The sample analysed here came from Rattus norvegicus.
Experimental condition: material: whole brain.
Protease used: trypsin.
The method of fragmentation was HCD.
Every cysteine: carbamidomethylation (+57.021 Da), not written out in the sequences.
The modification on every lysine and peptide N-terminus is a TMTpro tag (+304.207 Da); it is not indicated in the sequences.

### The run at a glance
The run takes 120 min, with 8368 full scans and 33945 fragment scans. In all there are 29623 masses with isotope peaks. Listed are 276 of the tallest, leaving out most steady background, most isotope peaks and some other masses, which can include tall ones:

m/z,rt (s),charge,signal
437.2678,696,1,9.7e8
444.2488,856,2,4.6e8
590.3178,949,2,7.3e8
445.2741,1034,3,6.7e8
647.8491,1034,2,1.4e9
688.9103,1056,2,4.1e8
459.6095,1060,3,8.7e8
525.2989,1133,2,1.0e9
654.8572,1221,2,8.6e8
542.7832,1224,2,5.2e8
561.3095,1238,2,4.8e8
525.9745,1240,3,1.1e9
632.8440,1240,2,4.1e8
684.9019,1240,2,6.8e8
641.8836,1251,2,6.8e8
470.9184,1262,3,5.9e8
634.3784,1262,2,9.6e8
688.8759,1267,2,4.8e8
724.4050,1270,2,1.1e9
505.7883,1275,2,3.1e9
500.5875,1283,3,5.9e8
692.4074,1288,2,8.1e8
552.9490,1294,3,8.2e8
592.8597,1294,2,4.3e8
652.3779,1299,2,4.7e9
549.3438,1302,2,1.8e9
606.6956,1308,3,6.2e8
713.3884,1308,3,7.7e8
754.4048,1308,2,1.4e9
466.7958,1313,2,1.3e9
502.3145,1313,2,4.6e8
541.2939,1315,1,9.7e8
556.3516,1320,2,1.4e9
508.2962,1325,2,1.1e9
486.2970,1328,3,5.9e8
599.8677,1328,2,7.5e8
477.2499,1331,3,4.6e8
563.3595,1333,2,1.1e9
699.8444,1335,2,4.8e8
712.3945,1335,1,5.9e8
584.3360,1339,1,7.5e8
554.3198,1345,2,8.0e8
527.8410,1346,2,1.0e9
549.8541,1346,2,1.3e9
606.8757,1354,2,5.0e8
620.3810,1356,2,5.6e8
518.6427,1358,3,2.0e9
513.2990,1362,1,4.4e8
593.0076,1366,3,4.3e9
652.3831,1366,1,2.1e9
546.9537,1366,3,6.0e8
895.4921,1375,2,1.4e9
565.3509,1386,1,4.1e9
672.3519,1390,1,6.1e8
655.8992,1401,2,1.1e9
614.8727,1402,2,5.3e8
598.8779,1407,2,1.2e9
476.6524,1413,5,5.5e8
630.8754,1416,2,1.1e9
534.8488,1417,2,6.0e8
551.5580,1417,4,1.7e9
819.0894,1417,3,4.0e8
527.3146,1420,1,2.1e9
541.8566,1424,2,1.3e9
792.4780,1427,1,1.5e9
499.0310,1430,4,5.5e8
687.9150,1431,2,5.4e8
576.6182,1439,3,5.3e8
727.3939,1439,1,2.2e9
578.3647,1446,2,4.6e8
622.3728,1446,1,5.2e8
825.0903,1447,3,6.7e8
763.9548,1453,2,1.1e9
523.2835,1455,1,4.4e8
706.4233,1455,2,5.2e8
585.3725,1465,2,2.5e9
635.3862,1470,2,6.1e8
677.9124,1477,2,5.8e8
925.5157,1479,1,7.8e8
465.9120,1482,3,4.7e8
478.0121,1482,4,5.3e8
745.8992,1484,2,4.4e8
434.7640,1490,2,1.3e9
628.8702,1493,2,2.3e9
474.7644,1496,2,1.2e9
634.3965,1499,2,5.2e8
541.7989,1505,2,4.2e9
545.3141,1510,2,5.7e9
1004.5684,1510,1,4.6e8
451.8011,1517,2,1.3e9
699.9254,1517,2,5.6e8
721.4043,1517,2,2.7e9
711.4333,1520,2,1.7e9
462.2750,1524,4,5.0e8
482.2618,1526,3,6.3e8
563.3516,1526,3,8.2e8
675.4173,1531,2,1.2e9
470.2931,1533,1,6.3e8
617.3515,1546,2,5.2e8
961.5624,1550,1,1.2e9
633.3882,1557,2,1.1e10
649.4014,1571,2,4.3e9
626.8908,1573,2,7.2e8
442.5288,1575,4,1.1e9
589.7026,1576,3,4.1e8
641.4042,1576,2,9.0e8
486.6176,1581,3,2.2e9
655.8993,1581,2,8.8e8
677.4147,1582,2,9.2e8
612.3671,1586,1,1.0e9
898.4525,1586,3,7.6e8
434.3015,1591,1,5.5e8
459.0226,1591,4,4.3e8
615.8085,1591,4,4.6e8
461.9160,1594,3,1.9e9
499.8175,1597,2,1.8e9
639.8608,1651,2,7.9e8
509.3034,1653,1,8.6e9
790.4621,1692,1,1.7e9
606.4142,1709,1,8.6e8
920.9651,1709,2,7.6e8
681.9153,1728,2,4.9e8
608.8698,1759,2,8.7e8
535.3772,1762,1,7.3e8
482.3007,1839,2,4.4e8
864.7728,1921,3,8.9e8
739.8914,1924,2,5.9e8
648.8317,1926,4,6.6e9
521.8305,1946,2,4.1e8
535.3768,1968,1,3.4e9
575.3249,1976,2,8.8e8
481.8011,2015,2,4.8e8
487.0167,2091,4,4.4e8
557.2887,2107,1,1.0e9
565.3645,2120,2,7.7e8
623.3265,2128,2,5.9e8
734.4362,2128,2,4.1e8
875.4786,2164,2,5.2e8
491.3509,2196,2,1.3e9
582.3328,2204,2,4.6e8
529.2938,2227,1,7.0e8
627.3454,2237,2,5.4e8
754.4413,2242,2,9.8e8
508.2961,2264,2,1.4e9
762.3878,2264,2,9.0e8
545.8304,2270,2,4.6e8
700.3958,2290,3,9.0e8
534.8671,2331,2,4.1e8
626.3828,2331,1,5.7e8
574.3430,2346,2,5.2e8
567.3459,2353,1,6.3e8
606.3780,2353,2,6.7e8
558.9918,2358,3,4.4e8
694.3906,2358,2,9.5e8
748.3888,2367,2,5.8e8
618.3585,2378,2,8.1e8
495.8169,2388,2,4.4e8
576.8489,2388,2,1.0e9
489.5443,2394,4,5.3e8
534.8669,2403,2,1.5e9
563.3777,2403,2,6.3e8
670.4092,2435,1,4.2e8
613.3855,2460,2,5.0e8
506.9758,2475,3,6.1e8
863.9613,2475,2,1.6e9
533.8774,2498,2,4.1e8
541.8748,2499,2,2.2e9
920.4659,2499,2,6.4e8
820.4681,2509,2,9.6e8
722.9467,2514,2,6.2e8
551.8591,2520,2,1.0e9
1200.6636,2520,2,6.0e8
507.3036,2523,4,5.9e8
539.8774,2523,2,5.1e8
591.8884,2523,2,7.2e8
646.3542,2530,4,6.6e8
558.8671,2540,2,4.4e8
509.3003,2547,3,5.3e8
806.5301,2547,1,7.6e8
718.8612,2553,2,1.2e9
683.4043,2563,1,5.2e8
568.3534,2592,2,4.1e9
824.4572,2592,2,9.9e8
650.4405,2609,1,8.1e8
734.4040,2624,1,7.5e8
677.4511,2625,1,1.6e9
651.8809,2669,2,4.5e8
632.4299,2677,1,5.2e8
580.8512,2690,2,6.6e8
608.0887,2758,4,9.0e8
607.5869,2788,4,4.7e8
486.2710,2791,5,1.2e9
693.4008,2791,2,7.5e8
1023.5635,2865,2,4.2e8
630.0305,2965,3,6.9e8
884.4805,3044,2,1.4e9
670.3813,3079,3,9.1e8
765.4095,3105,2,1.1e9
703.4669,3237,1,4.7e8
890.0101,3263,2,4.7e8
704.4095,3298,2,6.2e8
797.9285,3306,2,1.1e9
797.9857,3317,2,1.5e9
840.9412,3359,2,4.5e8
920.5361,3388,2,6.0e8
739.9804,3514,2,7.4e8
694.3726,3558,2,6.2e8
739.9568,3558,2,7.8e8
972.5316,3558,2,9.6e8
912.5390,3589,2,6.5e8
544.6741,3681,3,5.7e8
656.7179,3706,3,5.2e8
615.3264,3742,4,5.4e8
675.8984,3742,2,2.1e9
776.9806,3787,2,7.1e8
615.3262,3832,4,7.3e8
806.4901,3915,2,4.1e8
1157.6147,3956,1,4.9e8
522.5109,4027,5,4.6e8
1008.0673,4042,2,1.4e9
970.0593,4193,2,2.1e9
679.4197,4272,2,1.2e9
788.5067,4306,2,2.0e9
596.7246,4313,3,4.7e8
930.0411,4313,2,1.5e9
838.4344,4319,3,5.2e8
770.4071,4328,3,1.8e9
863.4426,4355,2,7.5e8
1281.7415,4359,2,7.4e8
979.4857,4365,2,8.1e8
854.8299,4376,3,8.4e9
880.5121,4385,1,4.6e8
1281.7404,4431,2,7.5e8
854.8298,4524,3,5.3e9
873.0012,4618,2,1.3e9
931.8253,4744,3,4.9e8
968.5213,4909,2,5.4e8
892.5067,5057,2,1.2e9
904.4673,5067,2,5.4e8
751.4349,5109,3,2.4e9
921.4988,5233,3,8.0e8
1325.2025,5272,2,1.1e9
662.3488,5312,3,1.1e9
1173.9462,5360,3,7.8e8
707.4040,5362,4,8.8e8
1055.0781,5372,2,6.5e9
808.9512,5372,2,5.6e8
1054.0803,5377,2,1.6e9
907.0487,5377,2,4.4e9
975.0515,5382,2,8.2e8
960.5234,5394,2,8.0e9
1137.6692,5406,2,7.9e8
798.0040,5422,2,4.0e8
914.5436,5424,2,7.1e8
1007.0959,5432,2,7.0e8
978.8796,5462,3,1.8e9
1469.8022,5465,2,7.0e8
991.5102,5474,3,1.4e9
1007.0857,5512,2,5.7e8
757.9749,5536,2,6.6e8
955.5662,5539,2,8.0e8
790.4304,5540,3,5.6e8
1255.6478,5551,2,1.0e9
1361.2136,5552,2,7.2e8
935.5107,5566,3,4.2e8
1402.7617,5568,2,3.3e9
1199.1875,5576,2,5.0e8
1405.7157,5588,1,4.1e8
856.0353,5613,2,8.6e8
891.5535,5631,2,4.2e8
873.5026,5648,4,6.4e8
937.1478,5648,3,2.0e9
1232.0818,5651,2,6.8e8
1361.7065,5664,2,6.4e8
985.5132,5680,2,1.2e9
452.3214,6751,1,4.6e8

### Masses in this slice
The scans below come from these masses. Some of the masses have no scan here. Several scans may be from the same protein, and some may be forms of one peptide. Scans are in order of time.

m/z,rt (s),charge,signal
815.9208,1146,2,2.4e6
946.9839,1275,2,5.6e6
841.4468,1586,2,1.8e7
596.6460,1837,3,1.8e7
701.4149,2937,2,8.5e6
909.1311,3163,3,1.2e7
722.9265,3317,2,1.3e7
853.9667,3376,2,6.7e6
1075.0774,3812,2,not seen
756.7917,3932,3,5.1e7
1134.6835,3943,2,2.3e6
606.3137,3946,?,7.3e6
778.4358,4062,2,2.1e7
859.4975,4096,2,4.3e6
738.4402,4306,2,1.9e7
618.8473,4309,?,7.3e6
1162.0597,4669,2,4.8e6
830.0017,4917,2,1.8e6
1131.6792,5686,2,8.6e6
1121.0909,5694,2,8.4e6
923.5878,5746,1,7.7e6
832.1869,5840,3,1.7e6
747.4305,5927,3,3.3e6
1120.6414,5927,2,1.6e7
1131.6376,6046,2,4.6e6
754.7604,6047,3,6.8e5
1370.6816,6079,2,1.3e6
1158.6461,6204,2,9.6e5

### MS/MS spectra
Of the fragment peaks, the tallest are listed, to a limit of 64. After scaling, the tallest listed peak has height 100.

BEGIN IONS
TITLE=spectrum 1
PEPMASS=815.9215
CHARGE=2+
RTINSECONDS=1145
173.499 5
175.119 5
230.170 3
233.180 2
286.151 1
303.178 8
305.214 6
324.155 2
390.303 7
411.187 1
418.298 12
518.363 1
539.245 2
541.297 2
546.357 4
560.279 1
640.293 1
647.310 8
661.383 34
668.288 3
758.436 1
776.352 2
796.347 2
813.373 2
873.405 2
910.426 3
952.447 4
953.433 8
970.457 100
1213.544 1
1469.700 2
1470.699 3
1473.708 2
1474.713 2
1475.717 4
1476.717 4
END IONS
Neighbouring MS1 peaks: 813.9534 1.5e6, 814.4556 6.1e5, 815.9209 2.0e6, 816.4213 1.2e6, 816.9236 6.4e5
Peak labels:
175.12 → y1
303.18 → y2
560.28 → y4
647.31 → y5
324.16 → y5++
776.35 → y6
873.41 → y7
970.46 → y8
1213.54 → y10
418.30 → b1
546.36 → b2
661.38 → b3
758.44 → b4
286.15 → y2-NH3
952.45 → y8-H2O
953.43 → y8-NH3
390.30 → a1
518.36 → a2
411.19 → internal PPES
539.25 → internal PPESQ
668.29 → internal PPESQE
305.21 → cleaved tag
Sequence: IQDPPESQEQR - high, 99%

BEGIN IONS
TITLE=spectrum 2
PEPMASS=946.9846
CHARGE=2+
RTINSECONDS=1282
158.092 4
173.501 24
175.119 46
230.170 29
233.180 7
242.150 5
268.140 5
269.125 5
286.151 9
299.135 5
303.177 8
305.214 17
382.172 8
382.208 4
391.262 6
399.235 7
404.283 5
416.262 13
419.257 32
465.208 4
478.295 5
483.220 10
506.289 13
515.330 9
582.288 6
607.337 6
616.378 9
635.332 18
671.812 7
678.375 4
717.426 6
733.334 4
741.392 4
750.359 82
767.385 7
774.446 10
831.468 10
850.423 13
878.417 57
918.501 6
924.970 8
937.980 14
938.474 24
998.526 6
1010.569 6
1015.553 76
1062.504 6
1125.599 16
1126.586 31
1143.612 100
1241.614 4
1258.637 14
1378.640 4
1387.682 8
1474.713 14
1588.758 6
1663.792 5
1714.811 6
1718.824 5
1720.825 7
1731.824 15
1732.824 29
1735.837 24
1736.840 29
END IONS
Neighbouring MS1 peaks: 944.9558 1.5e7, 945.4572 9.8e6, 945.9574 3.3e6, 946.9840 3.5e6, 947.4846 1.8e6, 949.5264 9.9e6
Peak labels:
175.12 → y1
303.18 → y2
416.26 → y3
515.33 → y4
616.38 → y5
717.43 → y6
774.45 → y7
831.47 → y8
918.50 → y9
1015.55 → y10
1143.61 → y11
1258.64 → y12
1387.68 → y13
1474.71 → y14
419.26 → b1
506.29 → b2
635.33 → b3
750.36 → b4
878.42 → b5
1062.50 → b7
1378.64 → b11
158.09 → y1-NH3
286.15 → y2-NH3
399.24 → y3-NH3
998.53 → y10-NH3
1125.60 → y11-H2O
1126.59 → y11-NH3
1241.61 → y12-NH3
733.33 → b4-NH3
391.26 → a1
478.30 → a2
607.34 → a3
850.42 → a5
937.98 → parent-H2O++
938.47 → parent-NH3++
242.15 → internal LQ
299.14 → internal PSGG
305.21 → cleaved tag
Sequence: NSEDQPSGGTTVLQR - high, 99%

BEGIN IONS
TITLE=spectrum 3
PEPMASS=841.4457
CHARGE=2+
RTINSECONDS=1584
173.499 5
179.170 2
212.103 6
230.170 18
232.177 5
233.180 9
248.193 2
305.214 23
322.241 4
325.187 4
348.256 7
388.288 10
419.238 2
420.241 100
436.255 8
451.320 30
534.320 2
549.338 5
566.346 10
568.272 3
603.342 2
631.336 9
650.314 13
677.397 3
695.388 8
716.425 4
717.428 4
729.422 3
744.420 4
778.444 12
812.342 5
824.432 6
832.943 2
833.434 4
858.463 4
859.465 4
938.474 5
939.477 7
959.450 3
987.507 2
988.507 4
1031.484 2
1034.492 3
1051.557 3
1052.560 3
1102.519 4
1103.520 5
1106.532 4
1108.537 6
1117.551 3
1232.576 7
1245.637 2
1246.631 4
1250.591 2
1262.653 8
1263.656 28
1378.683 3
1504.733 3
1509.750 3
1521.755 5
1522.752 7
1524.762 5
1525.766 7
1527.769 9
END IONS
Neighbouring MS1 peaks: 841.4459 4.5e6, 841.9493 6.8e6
Peak labels:
451.32 → y1
566.35 → y2
695.39 → y3
824.43 → y4
938.47 → y5
1051.56 → y6
1262.65 → y8
420.24 → b1
631.34 → b3
744.42 → b4
858.46 → b5
987.51 → b6
1245.64 → y8-NH3
603.34 → a3
716.43 → a4
212.10 → internal PN
325.19 → internal PNL
568.27 → internal PNLNE
305.21 → cleaved tag
859.47 → b5 iso1
1052.56 → y6 iso1
Sequence: DPNLNEEDK - high, 99%

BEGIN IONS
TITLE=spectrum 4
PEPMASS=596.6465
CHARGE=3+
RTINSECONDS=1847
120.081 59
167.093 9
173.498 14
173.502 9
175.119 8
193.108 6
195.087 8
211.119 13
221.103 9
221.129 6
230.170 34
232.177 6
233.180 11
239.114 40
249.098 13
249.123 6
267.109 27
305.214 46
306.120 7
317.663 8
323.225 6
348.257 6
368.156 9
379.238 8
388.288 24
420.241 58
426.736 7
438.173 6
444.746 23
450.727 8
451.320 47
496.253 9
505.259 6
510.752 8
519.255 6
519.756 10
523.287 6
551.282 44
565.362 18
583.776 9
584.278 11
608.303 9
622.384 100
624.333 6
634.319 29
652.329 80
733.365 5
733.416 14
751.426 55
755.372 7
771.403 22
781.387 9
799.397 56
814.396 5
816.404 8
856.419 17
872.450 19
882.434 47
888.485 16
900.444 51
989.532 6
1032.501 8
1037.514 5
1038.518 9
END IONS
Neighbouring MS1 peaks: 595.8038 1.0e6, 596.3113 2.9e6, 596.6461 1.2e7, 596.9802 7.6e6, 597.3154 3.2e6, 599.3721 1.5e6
Peak labels:
451.32 → y1
565.36 → y2
622.38 → y3
751.43 → y4
888.49 → y5
444.75 → y5++
989.53 → y6
420.24 → b1
551.28 → b2
652.33 → b3
799.40 → b4
900.44 → b5
519.26 → b6++
583.78 → b7++
733.42 → y4-H2O
634.32 → b3-H2O
781.39 → b4-H2O
882.43 → b5-H2O
523.29 → a2
624.33 → a3
771.40 → a4
872.45 → a5
211.12 → internal TH-CO
221.10 → internal TH-H2O
221.13 → internal TF-CO
239.11 → internal TH
249.10 → internal HE-H2O
249.12 → internal TF
267.11 → internal HE
368.16 → internal THE
438.17 → internal HEGN
120.08 → immonium F
305.21 → cleaved tag
584.28 → b7++ iso1
Sequence: DMTFTHEGNK - high, 99%

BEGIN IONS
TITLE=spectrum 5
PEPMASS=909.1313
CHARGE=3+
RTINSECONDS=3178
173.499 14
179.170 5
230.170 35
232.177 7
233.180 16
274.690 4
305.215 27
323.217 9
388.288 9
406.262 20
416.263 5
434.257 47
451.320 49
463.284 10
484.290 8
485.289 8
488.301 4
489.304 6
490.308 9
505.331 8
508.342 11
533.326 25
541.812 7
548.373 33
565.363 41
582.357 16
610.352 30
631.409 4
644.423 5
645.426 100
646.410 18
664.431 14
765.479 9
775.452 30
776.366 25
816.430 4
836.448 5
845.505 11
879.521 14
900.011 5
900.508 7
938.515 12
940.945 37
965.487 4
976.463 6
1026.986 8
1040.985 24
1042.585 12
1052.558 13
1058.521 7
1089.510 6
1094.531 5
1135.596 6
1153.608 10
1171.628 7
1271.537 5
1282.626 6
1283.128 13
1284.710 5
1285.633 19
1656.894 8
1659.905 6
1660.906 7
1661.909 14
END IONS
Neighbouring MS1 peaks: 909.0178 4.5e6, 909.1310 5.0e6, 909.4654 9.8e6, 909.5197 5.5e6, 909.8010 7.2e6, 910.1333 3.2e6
Peak labels:
451.32 → y1
548.37 → y2
274.69 → y2++
645.43 → y3
323.22 → y3++
845.51 → y5
816.43 → y12++
1058.52 → y16++
406.26 → b1
463.28 → b2
610.35 → b3
836.45 → b5
965.49 → b6
1094.53 → b7
776.37 → b11++
940.95 → b14++
976.46 → b15++
1040.99 → b16++
1089.51 → b17++
582.36 → a3
305.22 → cleaved tag
Sequence: TGFPEEEGREDLTDAEPPK - high, 99%
Probable second peptide in the scan: EVLEYNTVGGK, 2+, precursor 909.02. Ions: y2 508.34, b2 533.33, y3 565.36, b3 646.41, y4 664.43, y5 765.48, b4 775.45, y6 879.52, b5 938.52, y7 1042.59, b6 1052.56, b7 1153.61, y8 1171.63, y9 1284.71

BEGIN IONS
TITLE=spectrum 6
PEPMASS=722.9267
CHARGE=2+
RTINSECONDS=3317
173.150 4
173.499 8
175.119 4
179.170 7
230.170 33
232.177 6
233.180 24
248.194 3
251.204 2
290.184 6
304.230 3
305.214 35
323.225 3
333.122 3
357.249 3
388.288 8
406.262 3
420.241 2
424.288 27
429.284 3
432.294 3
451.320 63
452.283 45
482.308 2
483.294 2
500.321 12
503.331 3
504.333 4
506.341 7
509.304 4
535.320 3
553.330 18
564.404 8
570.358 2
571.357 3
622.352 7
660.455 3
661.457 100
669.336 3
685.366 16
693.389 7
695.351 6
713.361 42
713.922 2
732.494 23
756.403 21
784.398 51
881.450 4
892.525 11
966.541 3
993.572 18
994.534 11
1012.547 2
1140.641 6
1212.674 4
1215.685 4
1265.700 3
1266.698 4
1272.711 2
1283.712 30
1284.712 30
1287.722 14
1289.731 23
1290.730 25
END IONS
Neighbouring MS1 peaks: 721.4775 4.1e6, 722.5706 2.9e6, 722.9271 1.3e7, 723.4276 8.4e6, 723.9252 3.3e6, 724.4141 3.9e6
Peak labels:
451.32 → y1
564.40 → y2
661.46 → y3
732.49 → y4
892.53 → y5
993.57 → y6
452.28 → b1
553.33 → b2
713.36 → b3
784.40 → b4
881.45 → b5
994.53 → b6
535.32 → b2-H2O
695.35 → b3-H2O
424.29 → a1
685.37 → a3
756.40 → a4
966.54 → a6
713.92 → parent-H2O++
333.12 → internal TCA
305.21 → cleaved tag
Sequence: FTCAPLK - high, 99%

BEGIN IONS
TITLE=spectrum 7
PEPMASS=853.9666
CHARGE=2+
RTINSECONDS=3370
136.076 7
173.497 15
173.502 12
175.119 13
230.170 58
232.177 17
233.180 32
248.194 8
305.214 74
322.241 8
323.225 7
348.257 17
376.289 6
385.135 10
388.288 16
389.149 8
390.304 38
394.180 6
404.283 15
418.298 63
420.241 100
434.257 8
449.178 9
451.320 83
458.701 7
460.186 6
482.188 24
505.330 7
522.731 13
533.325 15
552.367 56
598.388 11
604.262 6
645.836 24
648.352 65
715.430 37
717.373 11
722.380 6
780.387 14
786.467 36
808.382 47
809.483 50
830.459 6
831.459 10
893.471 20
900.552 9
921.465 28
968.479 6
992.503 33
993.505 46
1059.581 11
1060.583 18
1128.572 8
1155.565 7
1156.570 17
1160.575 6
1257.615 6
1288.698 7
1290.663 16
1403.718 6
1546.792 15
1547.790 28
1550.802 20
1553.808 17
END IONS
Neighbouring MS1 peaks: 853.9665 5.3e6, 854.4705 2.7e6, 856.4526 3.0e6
Peak labels:
451.32 → y1
552.37 → y2
715.43 → y3
786.47 → y4
1059.58 → y6
420.24 → b1
533.33 → b2
648.35 → b3
808.38 → b4
921.47 → b5
992.50 → b6
1155.57 → b7
505.33 → a2
780.39 → a4
893.47 → a5
389.15 → internal IDC
460.19 → internal DCIA
136.08 → immonium Y
305.21 → cleaved tag
Sequence: DIDCIAYTK - high, 99%

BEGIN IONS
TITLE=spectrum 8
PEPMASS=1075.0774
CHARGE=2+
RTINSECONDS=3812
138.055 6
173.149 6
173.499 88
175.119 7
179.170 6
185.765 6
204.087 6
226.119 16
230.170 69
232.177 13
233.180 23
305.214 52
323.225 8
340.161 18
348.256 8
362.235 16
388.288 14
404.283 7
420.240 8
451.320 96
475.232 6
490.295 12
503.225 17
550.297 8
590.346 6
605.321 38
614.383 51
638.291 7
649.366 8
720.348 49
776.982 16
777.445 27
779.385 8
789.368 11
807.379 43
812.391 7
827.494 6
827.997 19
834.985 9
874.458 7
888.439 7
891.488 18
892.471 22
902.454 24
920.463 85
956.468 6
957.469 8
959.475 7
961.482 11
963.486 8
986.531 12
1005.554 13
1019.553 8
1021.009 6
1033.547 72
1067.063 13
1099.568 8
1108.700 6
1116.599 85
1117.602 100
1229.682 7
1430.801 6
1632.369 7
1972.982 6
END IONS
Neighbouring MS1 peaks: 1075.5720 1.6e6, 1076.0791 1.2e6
Peak labels:
451.32 → y1
614.38 → y2
777.45 → y3
891.49 → y4
1019.55 → y5
1116.60 → y6
1229.68 → y7
362.24 → b1
490.30 → b2
605.32 → b3
720.35 → b4
807.38 → b5
920.46 → b6
1033.55 → b7
874.46 → y4-NH3
1099.57 → y6-NH3
789.37 → b5-H2O
902.45 → b6-H2O
779.39 → a5
892.47 → a6
1005.55 → a7
226.12 → internal PQ
340.16 → internal PQN
503.23 → internal PQNY
305.21 → cleaved tag
1117.60 → y6 iso1
Sequence: GQDDSLLPQNYYK - high, 99%

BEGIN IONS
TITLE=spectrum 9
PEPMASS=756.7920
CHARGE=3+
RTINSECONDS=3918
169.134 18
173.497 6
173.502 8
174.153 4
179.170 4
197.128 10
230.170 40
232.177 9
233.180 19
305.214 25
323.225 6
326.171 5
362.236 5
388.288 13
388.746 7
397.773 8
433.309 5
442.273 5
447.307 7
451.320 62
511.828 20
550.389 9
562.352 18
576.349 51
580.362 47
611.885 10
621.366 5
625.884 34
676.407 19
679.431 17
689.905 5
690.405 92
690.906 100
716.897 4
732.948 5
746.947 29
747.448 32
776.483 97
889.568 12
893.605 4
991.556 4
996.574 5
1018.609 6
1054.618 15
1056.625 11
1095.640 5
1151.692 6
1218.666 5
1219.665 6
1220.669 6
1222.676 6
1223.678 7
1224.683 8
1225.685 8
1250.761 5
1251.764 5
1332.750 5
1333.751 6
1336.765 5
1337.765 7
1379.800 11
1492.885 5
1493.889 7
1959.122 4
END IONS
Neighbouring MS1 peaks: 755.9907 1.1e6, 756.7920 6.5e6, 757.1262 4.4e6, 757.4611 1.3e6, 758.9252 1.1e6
Peak labels:
451.32 → y1
580.36 → y2
679.43 → y3
776.48 → y4
388.75 → y4++
889.57 → y5
1018.61 → y6
362.24 → b1
397.77 → b2++
893.61 → b3
447.31 → b3++
511.83 → b4++
1151.69 → b5
576.35 → b5++
1250.76 → b6
625.88 → b6++
1379.80 → b7
690.41 → b7++
1492.89 → b8
746.95 → b8++
433.31 → y1-H2O
562.35 → y2-H2O
169.13 → internal PV-CO
197.13 → internal PV
326.17 → internal PVE
305.21 → cleaved tag
690.91 → b7++ iso1
747.45 → b8++ iso1
1251.76 → b6 iso1
1493.89 → b8 iso1
Sequence: GKVEEVELPVEK - high, 99%

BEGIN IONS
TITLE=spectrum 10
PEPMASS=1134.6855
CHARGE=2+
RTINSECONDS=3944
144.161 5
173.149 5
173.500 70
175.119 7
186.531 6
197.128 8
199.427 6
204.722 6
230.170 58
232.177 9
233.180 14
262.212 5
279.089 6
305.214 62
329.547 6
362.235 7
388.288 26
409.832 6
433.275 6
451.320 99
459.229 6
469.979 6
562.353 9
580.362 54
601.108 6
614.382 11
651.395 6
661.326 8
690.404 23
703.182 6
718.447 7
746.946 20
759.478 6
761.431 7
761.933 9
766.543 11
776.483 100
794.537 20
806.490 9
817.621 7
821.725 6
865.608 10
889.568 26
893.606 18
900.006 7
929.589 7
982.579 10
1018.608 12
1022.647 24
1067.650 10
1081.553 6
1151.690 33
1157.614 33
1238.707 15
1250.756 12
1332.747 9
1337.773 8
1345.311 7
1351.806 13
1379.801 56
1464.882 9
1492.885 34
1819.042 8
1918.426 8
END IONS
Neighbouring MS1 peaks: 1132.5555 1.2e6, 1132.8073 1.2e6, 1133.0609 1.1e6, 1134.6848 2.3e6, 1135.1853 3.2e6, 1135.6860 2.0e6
The same neutral mass as scan 9, in a different charge state and at about the same time. Shared peaks include that scan's b7++, b8, b8++, y1, y2, y4, y5 and y6.
Peak labels:
451.32 → y1
580.36 → y2
776.48 → y4
889.57 → y5
1018.61 → y6
362.24 → b1
794.54 → b2
893.61 → b3
1022.65 → b4
1151.69 → b5
1250.76 → b6
1379.80 → b7
690.40 → b7++
1492.89 → b8
746.95 → b8++
562.35 → y2-H2O
766.54 → a2
865.61 → a3
1351.81 → a7
1464.88 → a8
197.13 → internal PV
305.21 → cleaved tag
Sequence: GKVEEVELPVEK - high, 99%

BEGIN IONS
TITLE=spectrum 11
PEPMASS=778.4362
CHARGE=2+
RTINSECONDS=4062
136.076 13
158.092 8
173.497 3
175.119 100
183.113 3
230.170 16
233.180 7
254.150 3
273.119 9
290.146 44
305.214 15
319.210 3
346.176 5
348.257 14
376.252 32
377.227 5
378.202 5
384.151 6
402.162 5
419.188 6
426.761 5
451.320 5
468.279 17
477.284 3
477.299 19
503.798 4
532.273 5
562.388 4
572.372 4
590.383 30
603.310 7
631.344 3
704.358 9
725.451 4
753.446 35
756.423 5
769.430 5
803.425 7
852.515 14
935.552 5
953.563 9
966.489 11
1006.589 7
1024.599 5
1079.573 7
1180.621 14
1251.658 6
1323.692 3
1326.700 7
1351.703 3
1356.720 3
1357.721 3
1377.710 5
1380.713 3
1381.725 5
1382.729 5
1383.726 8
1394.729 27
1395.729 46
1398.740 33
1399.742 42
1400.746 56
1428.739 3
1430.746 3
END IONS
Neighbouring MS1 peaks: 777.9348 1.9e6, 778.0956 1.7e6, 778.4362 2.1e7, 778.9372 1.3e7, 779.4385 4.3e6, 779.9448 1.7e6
Peak labels:
175.12 → y1
290.15 → y2
419.19 → y3
532.27 → y4
603.31 → y5
704.36 → y6
803.43 → y7
966.49 → y8
1079.57 → y9
1180.62 → y10
376.25 → b1
477.30 → b2
590.38 → b3
753.45 → b4
852.52 → b5
953.56 → b6
1024.60 → b7
158.09 → y1-NH3
273.12 → y2-NH3
402.16 → y3-NH3
572.37 → b3-H2O
935.55 → b6-H2O
1006.59 → b7-H2O
348.26 → a1
562.39 → a3
725.45 → a4
769.43 → parent-H2O++
378.20 → internal TLY
136.08 → immonium Y
305.21 → cleaved tag
Sequence: ATLYVTAIEDR - high, 99%

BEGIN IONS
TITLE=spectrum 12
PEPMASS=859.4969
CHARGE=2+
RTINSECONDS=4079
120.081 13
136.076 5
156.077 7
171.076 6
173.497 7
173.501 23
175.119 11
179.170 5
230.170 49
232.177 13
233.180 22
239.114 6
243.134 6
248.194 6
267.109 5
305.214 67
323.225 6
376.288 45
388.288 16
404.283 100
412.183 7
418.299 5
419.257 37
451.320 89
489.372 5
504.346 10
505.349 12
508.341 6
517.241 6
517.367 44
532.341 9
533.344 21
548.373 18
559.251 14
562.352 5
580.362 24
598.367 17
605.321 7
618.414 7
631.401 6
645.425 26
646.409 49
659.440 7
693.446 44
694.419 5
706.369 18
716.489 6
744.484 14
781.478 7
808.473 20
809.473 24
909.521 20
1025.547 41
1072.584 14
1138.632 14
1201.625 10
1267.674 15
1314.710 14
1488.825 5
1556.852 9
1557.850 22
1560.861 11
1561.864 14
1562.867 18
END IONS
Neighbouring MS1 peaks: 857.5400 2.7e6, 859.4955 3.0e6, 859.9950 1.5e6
Peak labels:
451.32 → y1
580.36 → y2
693.45 → y3
808.47 → y4
909.52 → y5
1072.58 → y6
1201.63 → y7
1314.71 → y8
404.28 → b1
517.37 → b2
646.41 → b3
809.47 → b4
1025.55 → b6
1138.63 → b7
1267.67 → b8
562.35 → y2-H2O
376.29 → a1
489.37 → a2
618.41 → a3
781.48 → a4
243.13 → internal IE
136.08 → immonium Y
305.21 → cleaved tag
Sequence: VIEYTDLEK - high, 99%

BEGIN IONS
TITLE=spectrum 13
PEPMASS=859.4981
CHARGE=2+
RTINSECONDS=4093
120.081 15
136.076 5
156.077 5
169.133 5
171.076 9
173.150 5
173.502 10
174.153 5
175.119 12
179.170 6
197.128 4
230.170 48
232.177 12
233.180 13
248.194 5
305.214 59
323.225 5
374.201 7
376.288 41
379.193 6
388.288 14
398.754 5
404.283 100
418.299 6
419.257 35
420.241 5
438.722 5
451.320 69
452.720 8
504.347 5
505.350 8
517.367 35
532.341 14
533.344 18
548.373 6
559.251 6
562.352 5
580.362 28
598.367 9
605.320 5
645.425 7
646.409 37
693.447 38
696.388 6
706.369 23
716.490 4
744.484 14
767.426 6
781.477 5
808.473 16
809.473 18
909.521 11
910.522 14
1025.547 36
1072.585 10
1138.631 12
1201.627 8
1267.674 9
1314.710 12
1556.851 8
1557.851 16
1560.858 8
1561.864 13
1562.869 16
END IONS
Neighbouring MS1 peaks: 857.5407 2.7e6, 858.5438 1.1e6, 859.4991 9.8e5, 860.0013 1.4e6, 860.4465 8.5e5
Same precursor as scan 12 and at about the same time. Shared peaks include that scan's y1, y2, y3, y4, y5, y6, y7 and y8.
Peak labels:
451.32 → y1
580.36 → y2
693.45 → y3
808.47 → y4
909.52 → y5
1072.59 → y6
1201.63 → y7
1314.71 → y8
404.28 → b1
517.37 → b2
646.41 → b3
809.47 → b4
910.52 → b5
1025.55 → b6
1138.63 → b7
1267.67 → b8
562.35 → y2-H2O
376.29 → a1
781.48 → a4
136.08 → immonium Y
305.21 → cleaved tag
Sequence: VIEYTDLEK - high, 99%

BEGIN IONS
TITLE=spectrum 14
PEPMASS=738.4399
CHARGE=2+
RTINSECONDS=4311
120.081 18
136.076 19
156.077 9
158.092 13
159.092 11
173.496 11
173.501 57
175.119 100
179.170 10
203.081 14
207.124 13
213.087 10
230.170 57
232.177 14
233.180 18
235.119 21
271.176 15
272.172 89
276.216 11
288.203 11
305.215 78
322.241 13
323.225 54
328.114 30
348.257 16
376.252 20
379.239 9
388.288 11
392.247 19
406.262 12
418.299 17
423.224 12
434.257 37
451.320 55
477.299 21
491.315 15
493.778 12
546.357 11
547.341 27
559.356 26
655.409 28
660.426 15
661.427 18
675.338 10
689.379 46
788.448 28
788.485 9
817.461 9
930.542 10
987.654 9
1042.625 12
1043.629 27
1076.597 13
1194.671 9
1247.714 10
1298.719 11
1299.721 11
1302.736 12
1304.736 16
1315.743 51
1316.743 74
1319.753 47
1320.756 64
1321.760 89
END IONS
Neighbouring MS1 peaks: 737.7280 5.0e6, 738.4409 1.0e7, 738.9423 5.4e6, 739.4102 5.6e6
Peak labels:
175.12 → y1
288.20 → y2
559.36 → y5
1042.63 → y9
434.26 → b1
547.34 → b2
660.43 → b3
788.49 → b4
158.09 → y1-NH3
271.18 → y2-NH3
406.26 → a1
305.22 → cleaved tag
Sequence: ELLQESALIR - high, 99%

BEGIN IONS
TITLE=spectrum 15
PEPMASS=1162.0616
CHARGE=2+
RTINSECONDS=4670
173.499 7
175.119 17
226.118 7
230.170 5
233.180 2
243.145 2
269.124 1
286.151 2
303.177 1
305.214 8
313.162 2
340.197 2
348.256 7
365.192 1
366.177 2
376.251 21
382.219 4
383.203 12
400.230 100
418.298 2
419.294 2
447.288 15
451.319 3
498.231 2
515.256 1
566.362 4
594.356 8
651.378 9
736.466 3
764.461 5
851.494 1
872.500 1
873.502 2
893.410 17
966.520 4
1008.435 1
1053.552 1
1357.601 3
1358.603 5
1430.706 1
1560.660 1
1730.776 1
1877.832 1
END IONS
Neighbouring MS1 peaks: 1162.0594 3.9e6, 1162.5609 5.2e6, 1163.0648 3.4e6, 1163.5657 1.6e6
Peak labels:
175.12 → y1
303.18 → y2
400.23 → y3
515.26 → y4
893.41 → y8
1008.44 → y9
1357.60 → y12
376.25 → b1
447.29 → b2
594.36 → b3
651.38 → b4
764.46 → b5
851.49 → b6
966.52 → b7
1053.55 → b8
1430.71 → b11
286.15 → y2-NH3
382.22 → y3-H2O
383.20 → y3-NH3
498.23 → y4-NH3
348.26 → a1
419.29 → a2
566.36 → a3
736.47 → a5
226.12 → internal PQ
305.21 → cleaved tag
Sequence: AAFGISDSYVDGSSFDPQR - high, 99%

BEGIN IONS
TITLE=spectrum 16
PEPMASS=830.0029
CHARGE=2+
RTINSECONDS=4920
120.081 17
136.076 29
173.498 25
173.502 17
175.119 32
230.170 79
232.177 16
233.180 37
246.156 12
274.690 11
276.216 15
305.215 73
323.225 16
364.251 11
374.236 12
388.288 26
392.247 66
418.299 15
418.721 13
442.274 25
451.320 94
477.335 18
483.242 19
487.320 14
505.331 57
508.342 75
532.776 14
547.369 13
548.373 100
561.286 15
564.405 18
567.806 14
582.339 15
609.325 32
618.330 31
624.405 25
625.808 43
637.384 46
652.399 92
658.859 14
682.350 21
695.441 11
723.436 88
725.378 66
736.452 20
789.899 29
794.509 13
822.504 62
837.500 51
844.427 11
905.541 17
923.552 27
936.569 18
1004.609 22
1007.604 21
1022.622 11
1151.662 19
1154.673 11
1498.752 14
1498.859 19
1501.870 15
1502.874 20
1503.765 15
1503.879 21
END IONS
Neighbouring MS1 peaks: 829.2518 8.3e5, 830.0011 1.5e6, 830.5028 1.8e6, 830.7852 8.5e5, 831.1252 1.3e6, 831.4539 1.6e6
Peak labels:
451.32 → y1
508.34 → y2
637.38 → y3
736.45 → y4
837.50 → y5
936.57 → y6
1007.60 → y7
1154.67 → y8
392.25 → b1
505.33 → b2
652.40 → b3
723.44 → b4
822.50 → b5
923.55 → b6
1022.62 → b7
1151.66 → b8
487.32 → b2-H2O
905.54 → b6-H2O
1004.61 → b7-H2O
364.25 → a1
477.34 → a2
624.41 → a3
695.44 → a4
794.51 → a5
120.08 → immonium F
305.22 → cleaved tag
Sequence: SLFAVTVEGK - high, 99%

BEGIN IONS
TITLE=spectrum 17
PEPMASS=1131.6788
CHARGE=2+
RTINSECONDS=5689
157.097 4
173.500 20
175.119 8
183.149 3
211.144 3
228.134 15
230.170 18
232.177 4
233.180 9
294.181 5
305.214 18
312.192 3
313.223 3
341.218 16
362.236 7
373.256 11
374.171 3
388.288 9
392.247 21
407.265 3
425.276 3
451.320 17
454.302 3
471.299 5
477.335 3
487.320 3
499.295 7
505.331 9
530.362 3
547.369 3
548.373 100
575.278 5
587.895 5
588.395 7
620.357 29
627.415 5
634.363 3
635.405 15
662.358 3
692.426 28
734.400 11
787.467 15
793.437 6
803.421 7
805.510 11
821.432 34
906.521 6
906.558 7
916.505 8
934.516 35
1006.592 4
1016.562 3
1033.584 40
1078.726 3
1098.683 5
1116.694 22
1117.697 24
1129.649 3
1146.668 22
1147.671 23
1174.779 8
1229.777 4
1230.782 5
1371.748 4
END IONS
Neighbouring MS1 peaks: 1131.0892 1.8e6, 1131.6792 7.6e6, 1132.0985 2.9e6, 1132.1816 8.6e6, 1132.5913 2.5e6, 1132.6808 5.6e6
Peak labels:
451.32 → y1
548.37 → y2
635.41 → y3
692.43 → y4
805.51 → y5
906.56 → y6
1116.69 → y8
1229.78 → y9
392.25 → b1
505.33 → b2
620.36 → b3
734.40 → b4
821.43 → b5
934.52 → b6
1033.58 → b7
1146.67 → b8
530.36 → y2-H2O
1098.68 → y8-H2O
487.32 → b2-H2O
803.42 → b5-H2O
916.51 → b6-H2O
1016.56 → b7-NH3
1129.65 → b8-NH3
477.34 → a2
793.44 → a5
906.52 → a6
183.15 → internal LP-CO
211.14 → internal LP
294.18 → internal PLT-H2O
312.19 → internal PLT
425.28 → internal LPLT
305.21 → cleaved tag
1117.70 → y8 iso1
1147.67 → b8 iso1
1230.78 → y9 iso1
Sequence: SIDNSIVLPLTLGSPK - high, 99%
Probable second peptide in the scan: GHYTEGAELVDSVLDVVR, 2+, precursor 1132.10. Ions: y1 175.12, y3 373.26, b2 499.30, b3 662.36, y7 787.47, y13 1371.75

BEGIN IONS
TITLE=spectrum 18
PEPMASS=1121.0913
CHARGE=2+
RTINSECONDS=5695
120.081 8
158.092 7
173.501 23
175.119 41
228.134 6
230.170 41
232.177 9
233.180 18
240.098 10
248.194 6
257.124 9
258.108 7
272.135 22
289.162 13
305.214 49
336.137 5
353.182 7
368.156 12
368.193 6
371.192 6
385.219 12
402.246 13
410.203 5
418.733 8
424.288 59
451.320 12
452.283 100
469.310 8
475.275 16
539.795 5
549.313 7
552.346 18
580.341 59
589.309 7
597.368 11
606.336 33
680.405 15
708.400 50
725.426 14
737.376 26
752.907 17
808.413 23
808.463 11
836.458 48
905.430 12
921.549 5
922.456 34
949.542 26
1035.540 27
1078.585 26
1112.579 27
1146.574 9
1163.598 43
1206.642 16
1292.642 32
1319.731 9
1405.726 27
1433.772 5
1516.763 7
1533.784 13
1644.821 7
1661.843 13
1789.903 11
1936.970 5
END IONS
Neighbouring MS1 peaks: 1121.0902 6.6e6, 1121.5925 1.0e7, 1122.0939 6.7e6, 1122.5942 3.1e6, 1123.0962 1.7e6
Peak labels:
175.12 → y1
289.16 → y2
402.25 → y3
549.31 → y4
606.34 → y5
737.38 → y6
808.41 → y7
922.46 → y8
1035.54 → y9
1163.60 → y10
1292.64 → y11
1405.73 → y12
1533.78 → y13
1661.84 → y14
1789.90 → y15
452.28 → b1
580.34 → b2
708.40 → b3
836.46 → b4
949.54 → b5
1078.59 → b6
1206.64 → b7
1319.73 → b8
1433.77 → b9
158.09 → y1-NH3
272.14 → y2-NH3
385.22 → y3-NH3
589.31 → y5-NH3
905.43 → y8-NH3
1146.57 → y10-NH3
1516.76 → y13-NH3
1644.82 → y14-NH3
424.29 → a1
552.35 → a2
680.41 → a3
808.46 → a4
921.55 → a5
1112.58 → parent-NH3++
228.13 → internal LN
240.10 → internal EQ-H2O
257.12 → internal QQ
258.11 → internal EQ
336.14 → internal MGF
353.18 → internal QLE-H2O
371.19 → internal QLE
120.08 → immonium F
305.21 → cleaved tag
Sequence: FQQQLEQLNAMGFLNR - high, 99%

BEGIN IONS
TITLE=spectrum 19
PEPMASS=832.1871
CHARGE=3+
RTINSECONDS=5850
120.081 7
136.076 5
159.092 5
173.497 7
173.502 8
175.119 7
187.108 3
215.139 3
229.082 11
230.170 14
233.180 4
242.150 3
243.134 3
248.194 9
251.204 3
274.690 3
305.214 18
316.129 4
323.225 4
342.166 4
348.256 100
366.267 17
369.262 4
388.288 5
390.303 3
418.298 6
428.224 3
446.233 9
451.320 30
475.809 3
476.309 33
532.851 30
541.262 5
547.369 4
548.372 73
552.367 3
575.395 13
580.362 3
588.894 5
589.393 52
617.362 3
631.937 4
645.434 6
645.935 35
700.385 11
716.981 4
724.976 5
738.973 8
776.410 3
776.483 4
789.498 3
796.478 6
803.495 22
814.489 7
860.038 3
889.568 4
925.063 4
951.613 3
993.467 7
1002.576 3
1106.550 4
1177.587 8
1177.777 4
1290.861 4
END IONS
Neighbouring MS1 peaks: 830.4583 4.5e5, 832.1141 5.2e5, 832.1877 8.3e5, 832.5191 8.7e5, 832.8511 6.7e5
Peak labels:
451.32 → y1
548.37 → y2
274.69 → y2++
776.48 → y4
889.57 → y5
369.26 → b1++
951.61 → b3
476.31 → b3++
532.85 → b4++
1177.78 → b5
589.39 → b5++
1290.86 → b6
645.94 → b6++
738.97 → b7++
803.50 → b8++
860.04 → b9++
215.14 → internal EI-CO
243.13 → internal EI
316.13 → internal WE
159.09 → immonium W
305.21 → cleaved tag
Sequence: KVDLIIWEIEVPK - high, 99%

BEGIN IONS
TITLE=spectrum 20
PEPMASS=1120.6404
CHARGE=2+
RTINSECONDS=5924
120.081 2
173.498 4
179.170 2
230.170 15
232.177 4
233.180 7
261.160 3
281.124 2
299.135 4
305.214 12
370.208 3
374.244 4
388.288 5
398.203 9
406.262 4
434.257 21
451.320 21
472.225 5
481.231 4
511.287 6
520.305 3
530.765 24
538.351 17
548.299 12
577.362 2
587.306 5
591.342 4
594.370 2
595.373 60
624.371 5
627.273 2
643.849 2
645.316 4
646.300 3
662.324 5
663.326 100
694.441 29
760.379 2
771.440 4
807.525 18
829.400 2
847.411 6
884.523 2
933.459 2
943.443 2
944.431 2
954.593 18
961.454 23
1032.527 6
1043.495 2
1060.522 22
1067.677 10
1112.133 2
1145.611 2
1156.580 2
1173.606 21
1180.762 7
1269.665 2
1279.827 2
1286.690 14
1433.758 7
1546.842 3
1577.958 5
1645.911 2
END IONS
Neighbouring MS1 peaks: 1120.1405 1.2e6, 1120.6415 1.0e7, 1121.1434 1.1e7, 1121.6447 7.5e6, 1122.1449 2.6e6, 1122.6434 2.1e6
Peak labels:
451.32 → y1
538.35 → y2
595.37 → y3
694.44 → y4
807.53 → y5
954.59 → y6
1067.68 → y7
1180.76 → y8
1279.83 → y9
1577.96 → y12
434.26 → b1
548.30 → b2
663.33 → b3
760.38 → b4
847.41 → b5
961.45 → b6
1060.52 → b7
1173.61 → b8
1286.69 → b9
1433.76 → b10
1546.84 → b11
1645.91 → b12
577.36 → y3-H2O
645.32 → b3-H2O
646.30 → b3-NH3
829.40 → b5-H2O
943.44 → b6-H2O
944.43 → b6-NH3
1043.50 → b7-NH3
1156.58 → b8-NH3
1269.67 → b9-NH3
406.26 → a1
520.31 → a2
933.46 → a6
1032.53 → a7
1145.61 → a8
1112.13 → parent-NH3++
261.16 → internal LF
281.12 → internal PSN-H2O
299.14 → internal PSN
374.24 → internal LLF
398.20 → internal PSNV
511.29 → internal PSNVL
624.37 → internal PSNVLL
120.08 → immonium F
305.21 → cleaved tag
Sequence: ENDPSNVLLFLVGSK - high, 99%

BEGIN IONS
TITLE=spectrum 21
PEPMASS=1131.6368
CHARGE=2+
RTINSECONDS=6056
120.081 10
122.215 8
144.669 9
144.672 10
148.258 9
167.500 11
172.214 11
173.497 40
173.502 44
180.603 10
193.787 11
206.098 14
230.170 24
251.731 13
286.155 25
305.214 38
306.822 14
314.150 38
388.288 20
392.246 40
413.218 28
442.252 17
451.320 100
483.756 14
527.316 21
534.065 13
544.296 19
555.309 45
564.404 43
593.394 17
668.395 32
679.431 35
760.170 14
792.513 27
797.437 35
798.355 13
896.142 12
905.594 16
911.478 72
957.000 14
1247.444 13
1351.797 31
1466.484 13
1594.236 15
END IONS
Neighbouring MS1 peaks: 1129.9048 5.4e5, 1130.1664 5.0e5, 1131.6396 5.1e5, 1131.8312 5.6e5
Peak labels:
451.32 → y1
564.40 → y2
679.43 → y3
792.51 → y4
905.59 → y5
1351.80 → y9
392.25 → b1
555.31 → b2
668.40 → b3
797.44 → b4
911.48 → b5
527.32 → a2
120.08 → immonium F
305.21 → cleaved tag
Sequence: SYLENPAFMLLDLK - high, 99%

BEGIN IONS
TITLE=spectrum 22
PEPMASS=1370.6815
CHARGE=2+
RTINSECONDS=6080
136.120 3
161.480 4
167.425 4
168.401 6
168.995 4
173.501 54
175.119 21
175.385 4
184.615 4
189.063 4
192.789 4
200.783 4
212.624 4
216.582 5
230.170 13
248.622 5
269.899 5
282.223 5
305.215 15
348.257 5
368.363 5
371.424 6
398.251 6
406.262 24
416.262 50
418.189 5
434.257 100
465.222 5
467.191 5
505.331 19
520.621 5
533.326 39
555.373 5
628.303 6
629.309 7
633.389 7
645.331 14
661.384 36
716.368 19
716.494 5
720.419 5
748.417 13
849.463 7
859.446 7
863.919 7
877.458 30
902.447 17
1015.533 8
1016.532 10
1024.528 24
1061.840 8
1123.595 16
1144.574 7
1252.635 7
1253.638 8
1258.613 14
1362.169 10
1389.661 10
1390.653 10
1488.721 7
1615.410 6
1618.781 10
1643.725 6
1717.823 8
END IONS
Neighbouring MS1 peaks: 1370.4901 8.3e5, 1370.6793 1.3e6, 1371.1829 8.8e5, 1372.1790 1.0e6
Peak labels:
175.12 → y1
416.26 → y3
645.33 → y5
716.37 → y6
902.45 → y7
1015.53 → y8
1144.57 → y9
1258.61 → y10
1389.66 → y11
1488.72 → y12
434.26 → b1
533.33 → b2
661.38 → b3
748.42 → b4
877.46 → b5
1024.53 → b6
1123.60 → b7
1252.64 → b8
398.25 → y3-H2O
628.30 → y5-NH3
859.45 → b5-H2O
406.26 → a1
505.33 → a2
633.39 → a3
720.42 → a4
849.46 → a5
1362.17 → parent-NH3++
305.22 → cleaved tag
1016.53 → y8 iso1
1253.64 → b8 iso1
1390.65 → y11 iso1
Sequence: EVQSEFVEVMNEIWANDQIR - high, 99%

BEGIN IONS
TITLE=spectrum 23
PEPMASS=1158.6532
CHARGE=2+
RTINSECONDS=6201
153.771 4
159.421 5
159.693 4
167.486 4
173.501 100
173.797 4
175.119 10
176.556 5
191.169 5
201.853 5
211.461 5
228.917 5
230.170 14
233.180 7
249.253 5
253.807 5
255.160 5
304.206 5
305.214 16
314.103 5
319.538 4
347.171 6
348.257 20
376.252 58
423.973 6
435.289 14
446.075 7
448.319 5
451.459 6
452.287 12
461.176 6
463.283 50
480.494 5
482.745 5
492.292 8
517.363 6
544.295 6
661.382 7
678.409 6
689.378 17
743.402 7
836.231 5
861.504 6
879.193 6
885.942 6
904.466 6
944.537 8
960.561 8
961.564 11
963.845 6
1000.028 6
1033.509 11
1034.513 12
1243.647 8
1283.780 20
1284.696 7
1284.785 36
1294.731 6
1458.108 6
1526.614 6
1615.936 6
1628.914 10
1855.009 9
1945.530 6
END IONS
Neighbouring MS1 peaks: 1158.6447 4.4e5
Peak labels:
175.12 → y1
492.29 → y4
960.56 → y8
1283.78 → y11
376.25 → b1
463.28 → b2
689.38 → b4
904.47 → b6
1033.51 → b7
1243.65 → b9
348.26 → a1
435.29 → a2
661.38 → a4
347.17 → internal QAF
452.29 → internal PLIQ
305.21 → cleaved tag
1034.51 → b7 iso1
Sequence: ASPESQEPLIQLVQAFVR - fairly high, 90%

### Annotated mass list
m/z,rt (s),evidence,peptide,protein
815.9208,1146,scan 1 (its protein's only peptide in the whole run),IQDPPESQEQR,Gem-associated protein 7 (A6J8P8) (rests on one peptide)
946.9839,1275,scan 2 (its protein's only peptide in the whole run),NSEDQPSGGTTVLQR,Amot (rests on one peptide)
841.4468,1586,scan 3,DPNLNEEDK,Mia3
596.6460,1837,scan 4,DMTFTHEGNK,Rapgef4
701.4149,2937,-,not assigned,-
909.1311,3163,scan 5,TGFPEEEGREDLTDAEPPK,Mia3
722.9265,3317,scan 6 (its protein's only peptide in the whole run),FTCAPLK,Mtx1 (rests on one peptide)
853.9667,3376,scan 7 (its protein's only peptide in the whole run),DIDCIAYTK,Osgep (rests on one peptide)
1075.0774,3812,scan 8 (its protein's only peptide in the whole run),GQDDSLLPQNYYK,Wdr17 (rests on one peptide)
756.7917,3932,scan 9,GKVEEVELPVEK,Prmt1
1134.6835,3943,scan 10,GKVEEVELPVEK,Prmt1
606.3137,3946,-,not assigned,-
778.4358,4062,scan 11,ATLYVTAIEDR,Prmt1
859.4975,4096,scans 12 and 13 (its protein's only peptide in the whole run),VIEYTDLEK,Abcc4 (rests on one peptide)
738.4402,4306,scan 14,ELLQESALIR,Trap1
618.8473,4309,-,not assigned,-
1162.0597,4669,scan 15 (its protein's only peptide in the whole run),AAFGISDSYVDGSSFDPQR,Srrm2 (rests on one peptide)
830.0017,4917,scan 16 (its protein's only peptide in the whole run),SLFAVTVEGK,Herc2 (rests on one peptide)
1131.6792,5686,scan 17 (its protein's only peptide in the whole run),SIDNSIVLPLTLGSPK,Atp13a1 (rests on one peptide)
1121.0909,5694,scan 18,FQQQLEQLNAMGFLNR,Ubqln2
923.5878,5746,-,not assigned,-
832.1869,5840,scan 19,KVDLIIWEIEVPK,Akap1
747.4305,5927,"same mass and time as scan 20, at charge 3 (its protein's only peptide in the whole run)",ENDPSNVLLFLVGSK,Rab34 (rests on one peptide)
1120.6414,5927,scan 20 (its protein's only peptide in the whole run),ENDPSNVLLFLVGSK,Rab34 (rests on one peptide)
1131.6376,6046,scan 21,SYLENPAFMLLDLK,Dbt
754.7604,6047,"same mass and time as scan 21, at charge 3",SYLENPAFMLLDLK,Dbt
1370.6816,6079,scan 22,EVQSEFVEVMNEIWANDQIR,Hadha
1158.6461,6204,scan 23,ASPESQEPLIQLVQAFVR,Nup188

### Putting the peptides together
- Scans 3 and 5: 2 peptides of MIA SH3 domain ER export factor 3 (Mia3, A0ABK0LMS4). These scans cover residues 351-359 and 656-674 of its 1968 residues.
- Scans 9, 10 and 11: 2 peptides of Protein arginine N-methyltransferase 1 (Prmt1, Q63009). These scans cover residues 126-137 and 178-188 of its 353 residues.